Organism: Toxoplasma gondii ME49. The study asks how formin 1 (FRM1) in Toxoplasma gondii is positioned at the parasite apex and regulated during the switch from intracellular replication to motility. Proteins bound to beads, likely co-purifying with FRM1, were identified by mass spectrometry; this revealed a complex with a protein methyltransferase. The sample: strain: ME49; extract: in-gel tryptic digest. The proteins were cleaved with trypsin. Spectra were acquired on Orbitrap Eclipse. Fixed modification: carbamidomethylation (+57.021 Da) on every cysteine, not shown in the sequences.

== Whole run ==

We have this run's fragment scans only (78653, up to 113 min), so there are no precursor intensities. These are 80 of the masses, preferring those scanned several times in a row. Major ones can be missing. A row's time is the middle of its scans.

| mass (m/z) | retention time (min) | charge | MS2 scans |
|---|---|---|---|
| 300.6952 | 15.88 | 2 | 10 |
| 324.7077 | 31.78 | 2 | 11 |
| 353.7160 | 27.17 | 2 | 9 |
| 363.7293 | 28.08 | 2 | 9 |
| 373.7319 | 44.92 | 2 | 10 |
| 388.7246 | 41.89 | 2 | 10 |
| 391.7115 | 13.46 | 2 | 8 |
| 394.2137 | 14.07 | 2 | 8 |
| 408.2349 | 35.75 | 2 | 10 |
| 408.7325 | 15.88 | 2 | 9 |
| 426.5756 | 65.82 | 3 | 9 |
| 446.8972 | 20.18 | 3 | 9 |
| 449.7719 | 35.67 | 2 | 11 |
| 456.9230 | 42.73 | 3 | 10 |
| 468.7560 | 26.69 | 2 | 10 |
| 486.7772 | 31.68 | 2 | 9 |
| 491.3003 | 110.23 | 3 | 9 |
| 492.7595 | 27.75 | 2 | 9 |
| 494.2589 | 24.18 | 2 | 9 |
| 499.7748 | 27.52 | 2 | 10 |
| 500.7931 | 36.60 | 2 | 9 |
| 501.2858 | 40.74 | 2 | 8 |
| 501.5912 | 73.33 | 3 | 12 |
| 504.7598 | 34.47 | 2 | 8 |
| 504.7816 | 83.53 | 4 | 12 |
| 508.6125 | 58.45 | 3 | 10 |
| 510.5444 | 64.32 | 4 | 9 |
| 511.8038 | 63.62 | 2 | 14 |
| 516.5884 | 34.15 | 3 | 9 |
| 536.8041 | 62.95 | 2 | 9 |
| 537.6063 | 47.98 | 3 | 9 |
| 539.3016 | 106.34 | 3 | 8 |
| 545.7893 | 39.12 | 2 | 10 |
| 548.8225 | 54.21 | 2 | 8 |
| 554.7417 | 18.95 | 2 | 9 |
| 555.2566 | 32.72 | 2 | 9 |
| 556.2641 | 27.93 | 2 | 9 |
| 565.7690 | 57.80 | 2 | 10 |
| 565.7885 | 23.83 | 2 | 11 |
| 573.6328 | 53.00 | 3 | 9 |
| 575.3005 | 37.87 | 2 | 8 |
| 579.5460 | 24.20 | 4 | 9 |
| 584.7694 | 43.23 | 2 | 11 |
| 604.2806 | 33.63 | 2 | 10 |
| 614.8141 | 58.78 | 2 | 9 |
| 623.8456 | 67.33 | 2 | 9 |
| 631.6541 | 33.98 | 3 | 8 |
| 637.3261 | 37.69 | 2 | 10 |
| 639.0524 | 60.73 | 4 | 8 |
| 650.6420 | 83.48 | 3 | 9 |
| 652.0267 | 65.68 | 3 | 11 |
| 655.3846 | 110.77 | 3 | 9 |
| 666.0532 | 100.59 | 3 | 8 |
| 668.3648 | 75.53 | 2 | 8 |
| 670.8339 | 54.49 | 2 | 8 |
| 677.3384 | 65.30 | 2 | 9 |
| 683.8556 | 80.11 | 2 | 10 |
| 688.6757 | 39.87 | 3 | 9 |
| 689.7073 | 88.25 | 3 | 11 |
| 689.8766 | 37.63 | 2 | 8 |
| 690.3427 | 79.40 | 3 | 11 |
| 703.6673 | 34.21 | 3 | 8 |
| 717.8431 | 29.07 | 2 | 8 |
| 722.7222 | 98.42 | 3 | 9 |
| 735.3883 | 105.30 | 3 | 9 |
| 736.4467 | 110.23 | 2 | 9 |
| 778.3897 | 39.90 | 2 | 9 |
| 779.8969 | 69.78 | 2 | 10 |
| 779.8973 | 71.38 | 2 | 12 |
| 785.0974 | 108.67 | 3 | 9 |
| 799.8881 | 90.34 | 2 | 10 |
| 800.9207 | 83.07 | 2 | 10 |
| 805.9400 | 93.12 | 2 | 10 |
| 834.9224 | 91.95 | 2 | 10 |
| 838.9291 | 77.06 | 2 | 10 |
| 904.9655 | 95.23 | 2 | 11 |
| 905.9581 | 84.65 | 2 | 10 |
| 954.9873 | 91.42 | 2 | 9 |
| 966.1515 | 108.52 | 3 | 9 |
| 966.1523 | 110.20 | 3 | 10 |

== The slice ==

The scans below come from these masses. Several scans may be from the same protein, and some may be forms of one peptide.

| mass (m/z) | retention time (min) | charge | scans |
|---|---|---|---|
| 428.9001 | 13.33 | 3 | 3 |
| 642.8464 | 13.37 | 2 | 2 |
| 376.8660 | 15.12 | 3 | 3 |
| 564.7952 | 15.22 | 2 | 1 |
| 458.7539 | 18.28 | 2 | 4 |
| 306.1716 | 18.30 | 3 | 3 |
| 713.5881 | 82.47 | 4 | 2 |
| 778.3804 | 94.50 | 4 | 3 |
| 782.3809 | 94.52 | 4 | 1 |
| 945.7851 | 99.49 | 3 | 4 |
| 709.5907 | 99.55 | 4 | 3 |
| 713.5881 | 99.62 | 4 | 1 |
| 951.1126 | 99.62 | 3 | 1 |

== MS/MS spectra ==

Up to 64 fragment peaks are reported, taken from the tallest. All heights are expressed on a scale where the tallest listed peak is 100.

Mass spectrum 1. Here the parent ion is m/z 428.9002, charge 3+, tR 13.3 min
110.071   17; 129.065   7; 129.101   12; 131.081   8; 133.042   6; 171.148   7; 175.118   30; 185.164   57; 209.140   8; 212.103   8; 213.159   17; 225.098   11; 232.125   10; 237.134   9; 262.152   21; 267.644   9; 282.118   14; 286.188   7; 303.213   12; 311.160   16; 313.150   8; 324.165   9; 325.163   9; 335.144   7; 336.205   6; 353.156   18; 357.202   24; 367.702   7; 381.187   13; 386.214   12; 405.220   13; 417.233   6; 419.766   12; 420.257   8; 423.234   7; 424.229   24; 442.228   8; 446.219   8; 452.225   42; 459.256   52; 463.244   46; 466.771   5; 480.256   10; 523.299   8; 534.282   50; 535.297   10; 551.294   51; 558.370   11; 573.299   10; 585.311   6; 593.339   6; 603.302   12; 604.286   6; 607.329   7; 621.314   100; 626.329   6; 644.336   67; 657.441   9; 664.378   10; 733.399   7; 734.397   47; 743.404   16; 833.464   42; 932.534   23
What it could be: {"AGSHVVLSACKR": 0.99}
Marked peaks:
- 110.071: imm. H
- 129.065: b2
- 133.042: imm. C(cam)
- 175.118: y1
- 185.164: internal VL-CO
- 209.140: internal HV-CO
- 213.159: internal VL
- 225.098: internal SH
- 232.125: y3²⁺
- 237.134: internal HV
- 267.644: y4²⁺
- 282.118: internal GSH
- 286.188: y2-NH3
- 303.213: y2
- 311.160: y5²⁺
- 324.165: internal SHV
- 325.163: a4
- 335.144: b4-H2O
- 336.205: internal HVV
- 353.156: b4
- 357.202: y9³⁺
- 367.702: y6²⁺
- 381.187: internal GSHV
- 386.214: y10³⁺
- 405.220: y11³⁺
- 417.233: y7²⁺
- 423.234: internal SHVV
- 424.229: a5
- 446.219: y3-NH3
- 452.225: b5
- 463.244: y3
- 466.771: y8²⁺
- 523.299: a6
- 534.282: y4
- 535.297: y9²⁺
- 551.294: b6
- 603.302: y5-H2O
- 604.286: y5-NH3
- 607.329: y11²⁺
- 621.314: y5
- 664.378: b7
- 733.399: b8-H2O
- 734.397: y6
- 833.464: y7
- 932.534: y8

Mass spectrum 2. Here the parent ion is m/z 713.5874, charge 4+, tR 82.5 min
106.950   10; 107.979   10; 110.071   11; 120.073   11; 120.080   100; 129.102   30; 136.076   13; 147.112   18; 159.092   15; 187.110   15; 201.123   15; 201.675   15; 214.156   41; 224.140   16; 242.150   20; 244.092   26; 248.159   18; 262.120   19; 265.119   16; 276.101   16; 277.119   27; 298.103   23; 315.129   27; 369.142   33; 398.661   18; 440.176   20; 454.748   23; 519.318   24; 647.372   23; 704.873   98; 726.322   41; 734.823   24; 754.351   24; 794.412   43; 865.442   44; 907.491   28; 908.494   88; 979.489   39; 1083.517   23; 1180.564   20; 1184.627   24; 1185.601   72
What it could be: {"QDAAAAAEAADHFAQVSAFNAM(+15.99)QSALTK": 0.90}
Marked peaks:
- 110.071: imm. H
- 120.080: imm. F
- 129.102: y1-H2O
- 147.112: y1
- 244.092: b2
- 248.159: y2
- 262.120: internal FN
- 276.101: internal M(+15.99)Q
- 298.103: b3-NH3
- 315.129: b3
- 369.142: b4-NH3
- 440.176: b5-NH3
- 519.318: y5
- 647.372: y6
- 734.823: b15²⁺
- 794.412: y7
- 865.442: y8
- 979.489: y9
- 1180.564: y11-NH3

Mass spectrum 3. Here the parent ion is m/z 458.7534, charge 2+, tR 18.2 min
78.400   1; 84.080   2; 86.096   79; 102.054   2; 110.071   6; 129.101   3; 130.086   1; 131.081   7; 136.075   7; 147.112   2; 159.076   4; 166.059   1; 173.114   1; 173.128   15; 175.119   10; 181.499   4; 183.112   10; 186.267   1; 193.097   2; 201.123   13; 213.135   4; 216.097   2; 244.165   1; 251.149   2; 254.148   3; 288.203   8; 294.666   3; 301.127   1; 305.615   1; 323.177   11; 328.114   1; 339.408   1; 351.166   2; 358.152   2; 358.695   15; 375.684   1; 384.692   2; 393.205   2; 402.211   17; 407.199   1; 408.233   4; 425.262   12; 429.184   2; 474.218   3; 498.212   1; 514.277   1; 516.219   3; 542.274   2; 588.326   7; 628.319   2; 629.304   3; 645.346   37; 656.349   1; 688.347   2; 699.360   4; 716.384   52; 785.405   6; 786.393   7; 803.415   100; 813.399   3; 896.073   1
What it could be: {"ISAGYHLR": 0.99}
Marked peaks:
- 86.096: imm. L/I
- 110.071: imm. H
- 131.081: internal SA-CO
- 136.075: imm. Y
- 159.076: internal SA
- 173.128: a2
- 175.119: y1
- 183.112: b2-H2O
- 201.123: b2
- 216.097: internal SAG
- 244.165: a3
- 251.149: internal HL
- 254.148: b3-H2O
- 288.203: y2
- 294.666: y4²⁺
- 301.127: internal YH
- 323.177: y5²⁺
- 358.152: internal GYH
- 358.695: y6²⁺
- 393.205: y7-H2O²⁺
- 402.211: y7²⁺
- 408.233: y3-NH3
- 425.262: y3
- 588.326: y4
- 628.319: y5-NH3
- 629.304: b6
- 645.346: y5
- 699.360: y6-NH3
- 716.384: y6
- 785.405: y7-H2O
- 786.393: y7-NH3
- 803.415: y7

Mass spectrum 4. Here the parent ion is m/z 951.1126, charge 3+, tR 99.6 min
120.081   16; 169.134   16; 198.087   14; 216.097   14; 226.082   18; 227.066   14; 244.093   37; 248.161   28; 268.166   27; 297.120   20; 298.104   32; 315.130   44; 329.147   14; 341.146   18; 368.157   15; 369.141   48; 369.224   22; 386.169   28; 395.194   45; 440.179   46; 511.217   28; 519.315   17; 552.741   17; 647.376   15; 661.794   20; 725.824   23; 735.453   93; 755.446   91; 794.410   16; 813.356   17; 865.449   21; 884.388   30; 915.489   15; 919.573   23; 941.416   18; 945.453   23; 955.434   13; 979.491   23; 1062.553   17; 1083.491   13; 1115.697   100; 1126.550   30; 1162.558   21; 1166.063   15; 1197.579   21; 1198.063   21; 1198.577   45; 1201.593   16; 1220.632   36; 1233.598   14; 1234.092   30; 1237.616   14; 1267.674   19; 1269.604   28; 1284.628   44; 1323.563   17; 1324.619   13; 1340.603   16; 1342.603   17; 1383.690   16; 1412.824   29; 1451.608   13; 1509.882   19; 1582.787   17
Same neutral mass as scan 2, at another charge, but 17 min later. Recurring here: that scan's b2, b3, y2, y5, y6, y7, y8 and y9.
What it could be: {"QDAAAAAEAADHFAQVSAFNAM(+15.99)QSALTK": 0.99}
Marked peaks:
- 120.081: imm. F
- 216.097: a2
- 226.082: b2-H2O
- 227.066: b2-NH3
- 244.093: b2
- 248.161: y2
- 297.120: b3-H2O
- 298.104: b3-NH3
- 315.130: b3
- 329.147: internal DAAA
- 368.157: b4-H2O
- 369.141: b4-NH3
- 386.169: b4
- 440.179: b5-NH3
- 511.217: b6-NH3
- 519.315: y5
- 552.741: b12-H2O²⁺
- 647.376: y6
- 661.794: b14-H2O²⁺
- 725.824: b15-H2O²⁺
- 794.410: y7
- 865.449: y8
- 915.489: y9-CH4SO
- 945.453: p-NH3³⁺
- 979.491: y9
- 1062.553: y10-CH4SO
- 1126.550: y10
- 1162.558: y22²⁺
- 1197.579: y11
- 1198.063: y23²⁺
- 1201.593: y24-CH4SO²⁺
- 1220.632: y12-CH4SO
- 1233.598: y24²⁺
- 1234.092: y24²⁺+i
- 1284.628: y12
- 1323.563: b14-NH3
- 1340.603: b14
- 1383.690: y13
- 1451.608: b15-NH3
- 1582.787: y15
Likely interfering peptide: YYQAQETPFDVPPAEPVAIPVAVPPR, 3+, precursor 951.16. Ions: y3 369.224, y7 735.453, y9 919.573, y11 1115.697, b11 1342.603, y14 1412.824, y15 1509.882

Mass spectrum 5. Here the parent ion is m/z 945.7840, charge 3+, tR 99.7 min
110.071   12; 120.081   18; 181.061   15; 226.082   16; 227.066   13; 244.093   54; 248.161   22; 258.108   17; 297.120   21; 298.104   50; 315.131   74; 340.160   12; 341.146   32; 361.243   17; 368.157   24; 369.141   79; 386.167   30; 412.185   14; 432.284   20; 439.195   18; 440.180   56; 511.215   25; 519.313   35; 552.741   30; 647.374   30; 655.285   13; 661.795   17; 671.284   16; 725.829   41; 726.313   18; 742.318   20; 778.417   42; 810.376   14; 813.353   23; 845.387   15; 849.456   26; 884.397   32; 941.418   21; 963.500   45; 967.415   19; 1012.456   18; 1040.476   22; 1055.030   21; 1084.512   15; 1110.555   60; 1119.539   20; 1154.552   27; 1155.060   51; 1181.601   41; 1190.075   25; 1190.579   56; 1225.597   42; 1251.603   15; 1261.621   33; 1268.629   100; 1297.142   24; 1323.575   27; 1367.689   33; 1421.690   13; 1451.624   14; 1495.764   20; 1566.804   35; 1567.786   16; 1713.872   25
Compared with scan 4, this peptide measures about 15.99 Da lighter. The peaks in common include that scan's b2, b3, b4, y2, y5 and y6. Shifted by that mass: that scan's y7 to 778.417, y8 to 849.456, y9 to 963.500, y10 to 1110.555, y11 to 1181.601.
What it could be: {"QDAAAAAEAADHFAQVSAFNAMQSALTK": 0.99}
Marked peaks:
- 110.071: imm. H
- 120.081: imm. F
- 226.082: b2-H2O
- 227.066: b2-NH3
- 244.093: b2
- 248.161: y2
- 258.108: internal DAA
- 297.120: b3-H2O
- 298.104: b3-NH3
- 315.131: b3
- 361.243: y3
- 368.157: b4-H2O
- 369.141: b4-NH3
- 386.167: b4
- 432.284: y4
- 439.195: b5-H2O
- 440.180: b5-NH3
- 511.215: b6-NH3
- 519.313: y5
- 552.741: b12-H2O²⁺
- 647.374: y6
- 661.795: b14-H2O²⁺
- 725.829: b15-H2O²⁺
- 726.313: b15-NH3²⁺
- 778.417: y7
- 849.456: y8
- 963.500: y9
- 967.415: b11-H2O
- 1110.555: y10
- 1154.552: y22²⁺
- 1155.060: y22²⁺+i
- 1181.601: y11
- 1190.075: y23²⁺
- 1190.579: y23²⁺+i
- 1225.597: y24²⁺
- 1251.603: y12-NH3
- 1268.629: y12
- 1323.575: b14-NH3
- 1367.689: y13
- 1451.624: b15-NH3
- 1495.764: y14
- 1566.804: y15
- 1713.872: y16

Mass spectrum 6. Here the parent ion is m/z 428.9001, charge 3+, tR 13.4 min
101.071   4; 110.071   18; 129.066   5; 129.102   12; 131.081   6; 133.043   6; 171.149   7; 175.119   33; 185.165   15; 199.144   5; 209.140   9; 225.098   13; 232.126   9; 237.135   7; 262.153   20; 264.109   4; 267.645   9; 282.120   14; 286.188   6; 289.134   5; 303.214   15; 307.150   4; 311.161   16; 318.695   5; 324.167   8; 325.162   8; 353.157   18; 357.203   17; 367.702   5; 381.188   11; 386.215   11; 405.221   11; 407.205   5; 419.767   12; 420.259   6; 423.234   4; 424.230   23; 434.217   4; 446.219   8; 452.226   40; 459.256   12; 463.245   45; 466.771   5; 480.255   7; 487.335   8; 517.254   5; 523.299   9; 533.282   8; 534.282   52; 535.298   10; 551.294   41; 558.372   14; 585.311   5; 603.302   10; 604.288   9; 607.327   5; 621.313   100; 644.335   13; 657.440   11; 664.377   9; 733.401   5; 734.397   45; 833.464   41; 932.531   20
The same precursor as scan 1 and at about the same time. The peaks in common include scan 1's y7, y8, y8²⁺, y9²⁺, y9³⁺, y10³⁺, y11²⁺ and y11³⁺.
What it could be: {"AGSHVVLSACKR": 0.99}
Marked peaks:
- 101.071: a2
- 110.071: imm. H
- 129.066: b2
- 133.043: imm. C(cam)
- 171.149: internal VV-CO
- 175.119: y1
- 199.144: internal VV
- 209.140: internal HV-CO
- 225.098: internal SH
- 232.126: y3²⁺
- 237.135: internal HV
- 264.109: internal GSH-H2O
- 267.645: y4²⁺
- 282.120: internal GSH
- 286.188: y2-NH3
- 289.134: internal CK
- 303.214: y2
- 311.161: y5²⁺
- 324.167: internal SHV
- 325.162: a4
- 353.157: b4
- 357.203: y9³⁺
- 367.702: y6²⁺
- 381.188: internal GSHV
- 386.215: y10³⁺
- 405.221: y11³⁺
- 423.234: internal SHVV
- 424.230: a5
- 434.217: b5-H2O
- 446.219: y3-NH3
- 452.226: b5
- 463.245: y3
- 466.771: y8²⁺
- 517.254: y4-NH3
- 523.299: a6
- 533.282: b6-H2O
- 534.282: y4
- 535.298: y9²⁺
- 551.294: b6
- 603.302: y5-H2O
- 604.288: y5-NH3
- 607.327: y11²⁺
- 621.313: y5
- 664.377: b7
- 733.401: b8-H2O
- 734.397: y6
- 833.464: y7
- 932.531: y8

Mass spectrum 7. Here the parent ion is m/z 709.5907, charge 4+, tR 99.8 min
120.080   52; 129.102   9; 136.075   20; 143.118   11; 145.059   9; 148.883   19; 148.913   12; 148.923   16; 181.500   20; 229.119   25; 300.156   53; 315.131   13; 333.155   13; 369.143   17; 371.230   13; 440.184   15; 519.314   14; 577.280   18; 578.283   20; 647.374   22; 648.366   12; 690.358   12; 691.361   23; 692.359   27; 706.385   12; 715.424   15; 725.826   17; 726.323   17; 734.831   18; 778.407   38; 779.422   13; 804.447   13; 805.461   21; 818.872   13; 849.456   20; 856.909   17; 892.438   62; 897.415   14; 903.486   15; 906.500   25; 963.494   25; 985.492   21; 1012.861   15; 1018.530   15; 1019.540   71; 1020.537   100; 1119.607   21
Same neutral mass as scan 5, in a different charge state and at about the same time. Recurring here: scan 5's b3, y5, y6, y7, y8 and y9.
What it could be: {"QDAAAAAEAADHFAQVSAFNAMQSALTK": 0.90}
Marked peaks:
- 120.080: imm. F
- 129.102: y1-H2O
- 315.131: b3
- 333.155: internal AFN
- 369.143: b4-NH3
- 519.314: y5
- 647.374: y6
- 725.826: b15-H2O²⁺
- 726.323: b15-H2O²⁺+i
- 734.831: b15²⁺
- 778.407: y7
- 818.872: b17-H2O²⁺
- 849.456: y8
- 963.494: y9

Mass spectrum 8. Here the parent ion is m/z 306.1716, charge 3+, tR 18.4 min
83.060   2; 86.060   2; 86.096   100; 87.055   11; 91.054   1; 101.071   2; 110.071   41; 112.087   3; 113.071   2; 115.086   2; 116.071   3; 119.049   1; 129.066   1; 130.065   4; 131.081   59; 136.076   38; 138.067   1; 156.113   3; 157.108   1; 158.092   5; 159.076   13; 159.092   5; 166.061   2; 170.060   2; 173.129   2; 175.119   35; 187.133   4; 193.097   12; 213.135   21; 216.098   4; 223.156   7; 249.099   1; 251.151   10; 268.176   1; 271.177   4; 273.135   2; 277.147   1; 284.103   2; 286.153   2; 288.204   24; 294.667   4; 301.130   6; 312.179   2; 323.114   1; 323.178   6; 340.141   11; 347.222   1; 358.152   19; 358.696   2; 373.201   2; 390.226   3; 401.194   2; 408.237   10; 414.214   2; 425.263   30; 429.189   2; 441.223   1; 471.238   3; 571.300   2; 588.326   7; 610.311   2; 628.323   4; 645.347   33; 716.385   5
The same neutral mass as scan 3, at another charge and at about the same time. Recurring here: that scan's y2, y3, y4, y4²⁺, y5, y5²⁺, y6 and y6²⁺.
What it could be: {"ISAGYHLR": 0.99}
Marked peaks:
- 86.096: imm. L/I
- 101.071: internal AG-CO
- 110.071: imm. H
- 112.087: imm. R-NH3
- 129.066: internal AG
- 131.081: internal SA-CO
- 136.076: imm. Y
- 157.108: y1-H2O
- 158.092: y1-NH3
- 159.076: internal SA
- 173.129: a2
- 175.119: y1
- 213.135: y3²⁺
- 216.098: internal SAG
- 223.156: internal HL-CO
- 251.151: internal HL
- 271.177: y2-NH3
- 273.135: internal YH-CO
- 286.153: y4-NH3²⁺
- 288.204: y2
- 294.667: y4²⁺
- 301.130: internal YH
- 323.178: y5²⁺
- 358.152: internal GYH
- 358.696: y6²⁺
- 408.237: y3-NH3
- 414.214: internal YHL
- 425.263: y3
- 429.189: internal AGYH
- 471.238: internal GYHL
- 571.300: y4-NH3
- 588.326: y4
- 628.323: y5-NH3
- 645.347: y5
- 716.385: y6

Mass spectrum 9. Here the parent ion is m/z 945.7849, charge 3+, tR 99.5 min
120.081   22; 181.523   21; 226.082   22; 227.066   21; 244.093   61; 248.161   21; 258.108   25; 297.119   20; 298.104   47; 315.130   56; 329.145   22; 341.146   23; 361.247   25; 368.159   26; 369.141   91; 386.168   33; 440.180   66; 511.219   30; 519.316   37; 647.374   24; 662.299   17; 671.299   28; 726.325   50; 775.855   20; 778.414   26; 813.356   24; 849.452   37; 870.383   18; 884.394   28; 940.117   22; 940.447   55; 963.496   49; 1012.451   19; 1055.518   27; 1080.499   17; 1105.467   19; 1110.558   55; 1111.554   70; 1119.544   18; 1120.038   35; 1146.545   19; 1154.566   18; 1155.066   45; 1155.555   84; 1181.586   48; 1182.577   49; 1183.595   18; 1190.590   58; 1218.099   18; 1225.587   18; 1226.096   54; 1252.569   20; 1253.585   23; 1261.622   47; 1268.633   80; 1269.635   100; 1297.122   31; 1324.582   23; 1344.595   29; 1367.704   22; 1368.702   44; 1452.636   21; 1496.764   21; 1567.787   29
Same neutral mass as scan 7, at another charge and at about the same time. Shared peaks include scan 7's b3, y5, y6, y7, y8 and y9.
What it could be: {"QDAAAAAEAADHFAQVSAFNAMQSALTK": 0.99}
Marked peaks:
- 120.081: imm. F
- 226.082: b2-H2O
- 227.066: b2-NH3
- 244.093: b2
- 248.161: y2
- 258.108: internal DAA
- 297.119: b3-H2O
- 298.104: b3-NH3
- 315.130: b3
- 329.145: internal DAAA
- 361.247: y3
- 368.159: b4-H2O
- 369.141: b4-NH3
- 386.168: b4
- 440.180: b5-NH3
- 511.219: b6-NH3
- 519.316: y5
- 647.374: y6
- 775.855: b16-NH3²⁺
- 778.414: y7
- 849.452: y8
- 940.117: p-NH3³⁺
- 940.447: p-NH3³⁺+i
- 963.496: y9
- 1105.467: b12-NH3
- 1110.558: y10
- 1111.554: y10+i
- 1154.566: y22²⁺
- 1155.066: y22²⁺+i
- 1225.587: y24²⁺
- 1268.633: y12
- 1269.635: y12+i
- 1367.704: y13

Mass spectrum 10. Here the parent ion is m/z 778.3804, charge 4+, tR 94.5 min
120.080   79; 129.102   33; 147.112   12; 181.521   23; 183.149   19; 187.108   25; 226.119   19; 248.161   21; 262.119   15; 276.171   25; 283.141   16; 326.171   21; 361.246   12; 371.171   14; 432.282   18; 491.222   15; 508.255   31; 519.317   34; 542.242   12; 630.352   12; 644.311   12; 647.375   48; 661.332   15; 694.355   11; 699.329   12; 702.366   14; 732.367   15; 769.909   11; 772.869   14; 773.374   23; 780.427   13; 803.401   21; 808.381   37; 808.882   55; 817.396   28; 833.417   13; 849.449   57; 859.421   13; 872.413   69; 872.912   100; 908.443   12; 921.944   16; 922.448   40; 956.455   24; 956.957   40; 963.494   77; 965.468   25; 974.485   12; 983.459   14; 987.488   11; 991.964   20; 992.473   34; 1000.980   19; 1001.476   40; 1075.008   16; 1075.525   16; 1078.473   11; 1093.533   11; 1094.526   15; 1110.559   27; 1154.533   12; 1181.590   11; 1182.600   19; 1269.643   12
Compared with scan 7, the neutral mass is about 275.16 Da heavier. The peaks in common include scan 7's y5, y6, y8 and y9. Shifted by that mass, divided by the ion's charge: that scan's b15²⁺ to 872.413 (b17²⁺ here).
What it could be: {"FKQDAAAAAEAADHFAQVSAFNAMQSALTK": 0.99}
Marked peaks:
- 120.080: imm. F
- 129.102: y1-H2O
- 147.112: y1
- 187.108: internal VS
- 248.161: y2
- 262.119: internal FN
- 276.171: b2
- 361.246: y3
- 432.282: y4
- 519.317: y5
- 630.352: y6-NH3
- 644.311: b6-NH3
- 647.375: y6
- 661.332: b6
- 699.329: b14²⁺
- 732.367: b7
- 772.869: b15²⁺
- 773.374: b15²⁺+i
- 803.401: b8
- 808.381: b16²⁺
- 808.882: b16²⁺+i
- 817.396: y24³⁺
- 849.449: y8
- 872.413: b17²⁺
- 872.912: b17²⁺+i
- 921.944: b18²⁺
- 956.455: b19-H2O²⁺
- 956.957: b19-NH3²⁺
- 963.494: y9
- 965.468: b19²⁺
- 974.485: y18-H2O²⁺
- 983.459: y18²⁺
- 991.964: b20-H2O²⁺
- 992.473: b20-NH3²⁺
- 1000.980: b20²⁺
- 1001.476: b20²⁺+i
- 1093.533: y10-NH3
- 1110.559: y10
- 1154.533: y22²⁺
- 1181.590: y11

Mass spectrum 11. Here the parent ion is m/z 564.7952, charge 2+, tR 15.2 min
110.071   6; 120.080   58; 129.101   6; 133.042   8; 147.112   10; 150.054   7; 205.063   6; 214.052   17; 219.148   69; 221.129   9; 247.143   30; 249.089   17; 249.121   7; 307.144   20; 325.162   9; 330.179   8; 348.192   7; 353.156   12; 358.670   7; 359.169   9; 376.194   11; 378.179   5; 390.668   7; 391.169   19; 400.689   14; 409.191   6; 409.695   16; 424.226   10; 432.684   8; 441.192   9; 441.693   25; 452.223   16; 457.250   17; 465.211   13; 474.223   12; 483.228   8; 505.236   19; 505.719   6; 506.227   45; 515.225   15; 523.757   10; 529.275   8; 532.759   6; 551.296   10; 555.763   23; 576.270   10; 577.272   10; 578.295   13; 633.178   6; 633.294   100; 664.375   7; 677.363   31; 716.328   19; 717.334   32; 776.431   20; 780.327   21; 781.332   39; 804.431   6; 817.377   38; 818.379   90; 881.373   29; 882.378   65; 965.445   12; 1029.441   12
Against scan 6, the neutral mass is about 156.10 Da lighter. Shared peaks include that scan's b4, b5, b6 and b7. Shifted by that mass: that scan's y2 to 147.112 (y1 here), y3 to 307.144 (y2 here), y4 to 378.179 (y3 here), y5 to 465.211 (y4 here), y6 to 578.295 (y5 here).
What it could be: {"AGSHVVLSACK": 0.99}
Marked peaks:
- 110.071: imm. H
- 129.101: y1-H2O
- 133.042: imm. C(cam)
- 147.112: y1
- 307.144: y2
- 325.162: a4
- 330.179: y6-H2O²⁺
- 353.156: b4
- 378.179: y3
- 424.226: a5
- 452.223: b5
- 457.250: y8²⁺
- 465.211: y4
- 529.275: y10²⁺
- 551.296: b6
- 578.295: y5
- 664.375: b7
- 677.363: y6
- 776.431: y7
- 804.431: b9-H2O
Likely interfering peptide: VFTM(+15.99)GAENSR, 2+, precursor 564.26. Ions: b2 247.143, b3 348.192, y3 376.194, y4 505.236, y5 576.270, y6 633.294, y7 780.327, y8 881.373

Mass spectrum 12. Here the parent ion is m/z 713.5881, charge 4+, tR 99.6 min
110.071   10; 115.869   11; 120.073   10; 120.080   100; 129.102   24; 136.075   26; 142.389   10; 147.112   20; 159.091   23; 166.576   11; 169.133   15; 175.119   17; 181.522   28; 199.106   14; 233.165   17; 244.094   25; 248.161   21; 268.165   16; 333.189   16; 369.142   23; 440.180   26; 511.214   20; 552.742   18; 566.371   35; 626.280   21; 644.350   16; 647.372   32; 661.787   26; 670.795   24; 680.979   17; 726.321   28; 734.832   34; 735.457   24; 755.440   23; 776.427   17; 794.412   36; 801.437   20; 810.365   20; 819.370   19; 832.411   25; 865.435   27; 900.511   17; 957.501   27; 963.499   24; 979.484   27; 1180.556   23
Same precursor as scan 2, but 17 min later. Shared peaks include that scan's b2, b15²⁺, y1, y2, y6, y7, y8 and y9.
What it could be: {"QDAAAAAEAADHFAQVSAFNAM(+15.99)QSALTK": 0.90}
Marked peaks:
- 110.071: imm. H
- 120.080: imm. F
- 129.102: y1-H2O
- 147.112: y1
- 244.094: b2
- 248.161: y2
- 369.142: b4-NH3
- 440.180: b5-NH3
- 511.214: b6-NH3
- 552.742: b12-H2O²⁺
- 626.280: b13-H2O²⁺
- 647.372: y6
- 661.787: b14-H2O²⁺
- 670.795: b14²⁺
- 726.321: b15-NH3²⁺
- 734.832: b15²⁺
- 794.412: y7
- 819.370: b17-NH3²⁺
- 865.435: y8
- 979.484: y9
- 1180.556: y11-NH3

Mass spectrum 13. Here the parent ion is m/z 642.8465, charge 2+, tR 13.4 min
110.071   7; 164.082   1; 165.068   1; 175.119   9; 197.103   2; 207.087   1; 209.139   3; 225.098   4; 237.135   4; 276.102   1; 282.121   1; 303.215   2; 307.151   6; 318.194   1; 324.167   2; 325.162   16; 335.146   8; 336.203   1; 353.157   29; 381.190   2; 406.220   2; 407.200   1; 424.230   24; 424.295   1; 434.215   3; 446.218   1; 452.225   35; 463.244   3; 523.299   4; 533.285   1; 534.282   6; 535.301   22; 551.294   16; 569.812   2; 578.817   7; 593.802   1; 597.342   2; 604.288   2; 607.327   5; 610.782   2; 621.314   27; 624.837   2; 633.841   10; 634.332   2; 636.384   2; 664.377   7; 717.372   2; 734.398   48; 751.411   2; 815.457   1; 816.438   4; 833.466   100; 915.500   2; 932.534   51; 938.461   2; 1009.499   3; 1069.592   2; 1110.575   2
The same neutral mass as scan 6, at another charge and at about the same time. Shared peaks include scan 6's y3, y4, y5, y6, y7, y8, y9²⁺ and y11²⁺.
What it could be: {"AGSHVVLSACKR": 0.99}
Marked peaks:
- 110.071: imm. H
- 175.119: y1
- 197.103: internal SH-CO
- 207.087: internal SH-H2O
- 209.139: internal HV-CO
- 225.098: internal SH
- 237.135: internal HV
- 282.121: internal GSH
- 303.215: y2
- 324.167: internal SHV
- 325.162: a4
- 335.146: b4-H2O
- 336.203: internal HVV
- 353.157: b4
- 381.190: internal GSHV
- 424.230: a5
- 434.215: b5-H2O
- 446.218: y3-NH3
- 452.225: b5
- 463.244: y3
- 523.299: a6
- 533.285: b6-H2O
- 534.282: y4
- 535.301: y9²⁺
- 551.294: b6
- 569.812: y10-H2O²⁺
- 578.817: y10²⁺
- 604.288: y5-NH3
- 607.327: y11²⁺
- 621.314: y5
- 633.841: p-H2O²⁺
- 634.332: p-NH3²⁺
- 636.384: a7
- 664.377: b7
- 717.372: y6-NH3
- 734.398: y6
- 751.411: b8
- 815.457: y7-H2O
- 816.438: y7-NH3
- 833.466: y7
- 915.500: y8-NH3
- 932.534: y8
- 1069.592: y9
- 1110.575: b11

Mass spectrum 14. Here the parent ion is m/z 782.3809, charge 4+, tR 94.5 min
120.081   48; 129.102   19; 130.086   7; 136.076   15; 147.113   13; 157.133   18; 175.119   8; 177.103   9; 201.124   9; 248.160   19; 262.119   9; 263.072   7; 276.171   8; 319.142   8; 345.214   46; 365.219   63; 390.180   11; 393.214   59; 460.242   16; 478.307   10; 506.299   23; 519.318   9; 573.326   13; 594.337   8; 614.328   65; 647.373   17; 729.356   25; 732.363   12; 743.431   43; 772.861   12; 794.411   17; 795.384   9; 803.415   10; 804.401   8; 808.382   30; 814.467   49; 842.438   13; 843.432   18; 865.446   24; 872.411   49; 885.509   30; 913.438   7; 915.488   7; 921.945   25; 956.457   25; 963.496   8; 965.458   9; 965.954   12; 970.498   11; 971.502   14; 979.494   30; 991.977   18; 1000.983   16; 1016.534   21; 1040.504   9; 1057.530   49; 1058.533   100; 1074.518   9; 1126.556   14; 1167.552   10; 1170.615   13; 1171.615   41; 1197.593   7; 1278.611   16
Relative to scan 10, the neutral mass is about 16.00 Da heavier. Shared peaks include scan 10's b17²⁺, b18²⁺, b19²⁺, b20²⁺, y1, y2, y5 and y6. Shifted by that mass: that scan's y8 to 865.446, y9 to 979.494, y10 to 1126.556, y11 to 1197.593.
What it could be: {"FKQDAAAAAEAADHFAQVSAFNAM(+15.99)QSALTK": 0.99}
Marked peaks:
- 120.081: imm. F
- 129.102: y1-H2O
- 130.086: y1-NH3
- 147.113: y1
- 248.160: y2
- 276.171: b2
- 519.318: y5
- 647.373: y6
- 732.363: b7
- 772.861: b15²⁺
- 794.411: y7
- 803.415: b8
- 808.382: b16²⁺
- 865.446: y8
- 872.411: b17²⁺
- 913.438: b18-NH3²⁺
- 915.488: y9-CH4SO
- 921.945: b18²⁺
- 956.457: b19-H2O²⁺
- 965.458: b19²⁺
- 965.954: b19²⁺+i
- 979.494: y9
- 991.977: b20-H2O²⁺
- 1000.983: b20²⁺
- 1074.518: b11
- 1126.556: y10
- 1197.593: y11
Likely interfering peptide: GFNAQTGEYVDM(+15.99)MAAGIIDPTK, 3+, precursor 782.36. Ions: b3 319.142, y3 345.214, b4 390.180, y4 460.242, y5 573.326, y7 743.431, y8 814.467, y9 885.509, y12 1278.611

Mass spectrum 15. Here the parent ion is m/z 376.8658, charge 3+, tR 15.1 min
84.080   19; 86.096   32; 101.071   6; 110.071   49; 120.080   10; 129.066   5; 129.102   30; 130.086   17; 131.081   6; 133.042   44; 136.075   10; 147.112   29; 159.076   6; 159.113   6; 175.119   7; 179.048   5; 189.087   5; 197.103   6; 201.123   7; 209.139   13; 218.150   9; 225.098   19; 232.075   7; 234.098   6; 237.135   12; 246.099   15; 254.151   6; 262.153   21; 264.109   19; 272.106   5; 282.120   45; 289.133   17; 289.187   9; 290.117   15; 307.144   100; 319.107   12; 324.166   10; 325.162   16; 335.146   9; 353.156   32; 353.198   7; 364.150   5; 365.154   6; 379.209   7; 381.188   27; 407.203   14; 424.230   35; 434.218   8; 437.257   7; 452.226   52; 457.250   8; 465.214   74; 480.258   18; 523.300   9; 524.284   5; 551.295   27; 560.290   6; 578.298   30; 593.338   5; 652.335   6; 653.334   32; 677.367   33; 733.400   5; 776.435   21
Same neutral mass as scan 11, in a different charge state and at about the same time. Shared peaks include scan 11's b6, y1, y2, y4, y5, y6, y7 and y8²⁺.
What it could be: {"AGSHVVLSACK": 0.99}
Marked peaks:
- 84.080: imm. K-NH3
- 86.096: imm. L/I
- 101.071: a2
- 110.071: imm. H
- 129.066: b2
- 129.102: y1-H2O
- 130.086: y1-NH3
- 131.081: internal SA-CO
- 133.042: imm. C(cam)
- 147.112: y1
- 159.076: internal SA
- 197.103: internal SH-CO
- 201.123: internal LS
- 209.139: internal HV-CO
- 225.098: internal SH
- 232.075: internal AC
- 237.135: internal HV
- 264.109: internal GSH-H2O
- 282.120: internal GSH
- 289.133: y2-H2O
- 290.117: y2-NH3
- 307.144: y2
- 319.107: internal SAC
- 324.166: internal SHV
- 325.162: a4
- 335.146: b4-H2O
- 353.156: b4
- 381.188: internal GSHV
- 424.230: a5
- 434.218: b5-H2O
- 452.226: b5
- 457.250: y8²⁺
- 465.214: y4
- 523.300: a6
- 551.295: b6
- 560.290: y5-H2O
- 578.298: y5
- 677.367: y6
- 733.400: b8-H2O
- 776.435: y7

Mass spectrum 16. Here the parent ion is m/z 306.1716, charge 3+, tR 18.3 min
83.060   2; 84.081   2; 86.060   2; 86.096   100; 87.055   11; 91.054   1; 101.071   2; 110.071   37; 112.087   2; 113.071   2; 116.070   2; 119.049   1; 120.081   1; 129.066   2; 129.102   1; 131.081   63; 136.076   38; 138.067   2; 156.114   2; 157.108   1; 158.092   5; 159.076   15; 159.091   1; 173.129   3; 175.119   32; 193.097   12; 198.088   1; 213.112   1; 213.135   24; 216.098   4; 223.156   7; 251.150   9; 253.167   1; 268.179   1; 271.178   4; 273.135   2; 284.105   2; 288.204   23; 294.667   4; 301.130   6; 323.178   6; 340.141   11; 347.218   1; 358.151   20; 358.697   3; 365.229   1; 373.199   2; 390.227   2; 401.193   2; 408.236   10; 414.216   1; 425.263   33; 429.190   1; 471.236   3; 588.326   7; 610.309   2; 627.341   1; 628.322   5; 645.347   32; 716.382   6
Same precursor as scan 8 and at about the same time. Recurring here: scan 8's y3, y3²⁺, y4, y4²⁺, y5, y5²⁺, y6 and y6²⁺.
What it could be: {"ISAGYHLR": 0.99}
Marked peaks:
- 86.096: imm. L/I
- 101.071: internal AG-CO
- 110.071: imm. H
- 112.087: imm. R-NH3
- 129.066: internal AG
- 131.081: internal SA-CO
- 136.076: imm. Y
- 157.108: y1-H2O
- 158.092: y1-NH3
- 159.076: internal SA
- 173.129: a2
- 175.119: y1
- 198.088: internal SAG-H2O
- 213.135: y3²⁺
- 216.098: internal SAG
- 223.156: internal HL-CO
- 251.150: internal HL
- 271.178: y2-NH3
- 273.135: internal YH-CO
- 288.204: y2
- 294.667: y4²⁺
- 301.130: internal YH
- 323.178: y5²⁺
- 358.151: internal GYH
- 358.697: y6²⁺
- 408.236: y3-NH3
- 414.216: internal YHL
- 425.263: y3
- 429.190: internal AGYH
- 471.236: internal GYHL
- 588.326: y4
- 628.322: y5-NH3
- 645.347: y5
- 716.382: y6

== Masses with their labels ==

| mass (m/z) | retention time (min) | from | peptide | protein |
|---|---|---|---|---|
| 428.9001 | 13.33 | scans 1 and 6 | AGSHVVLSACKR | RON5 |
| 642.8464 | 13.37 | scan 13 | AGSHVVLSACKR | RON5 |
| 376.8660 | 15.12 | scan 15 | AGSHVVLSACK | RON5 |
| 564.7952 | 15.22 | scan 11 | AGSHVVLSACK | RON5 |
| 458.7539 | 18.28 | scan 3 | ISAGYHLR | RON5 |
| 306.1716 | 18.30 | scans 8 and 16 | ISAGYHLR | RON5 |
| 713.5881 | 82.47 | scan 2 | QDAAAAAEAADHFAQVSAFNAM(+15.99)QSALTK | RON5 |
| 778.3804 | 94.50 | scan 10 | FKQDAAAAAEAADHFAQVSAFNAMQSALTK | RON5 |
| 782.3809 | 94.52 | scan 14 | FKQDAAAAAEAADHFAQVSAFNAM(+15.99)QSALTK | RON5 |
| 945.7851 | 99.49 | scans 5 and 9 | QDAAAAAEAADHFAQVSAFNAMQSALTK | RON5 |
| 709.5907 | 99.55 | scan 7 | QDAAAAAEAADHFAQVSAFNAMQSALTK | RON5 |
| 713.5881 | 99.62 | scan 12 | QDAAAAAEAADHFAQVSAFNAM(+15.99)QSALTK | RON5 |
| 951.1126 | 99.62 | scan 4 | QDAAAAAEAADHFAQVSAFNAM(+15.99)QSALTK | RON5 |

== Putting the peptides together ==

- Scans 1, 2, 3, 4, 5, 6, 7, 8, 9, 10, 11, 12, 13, 14, 15 and 16: 5 peptides of Rhoptry neck protein RON5 (RON5, S8ERS3). These scans cover residues 398-447 of its 1702 residues.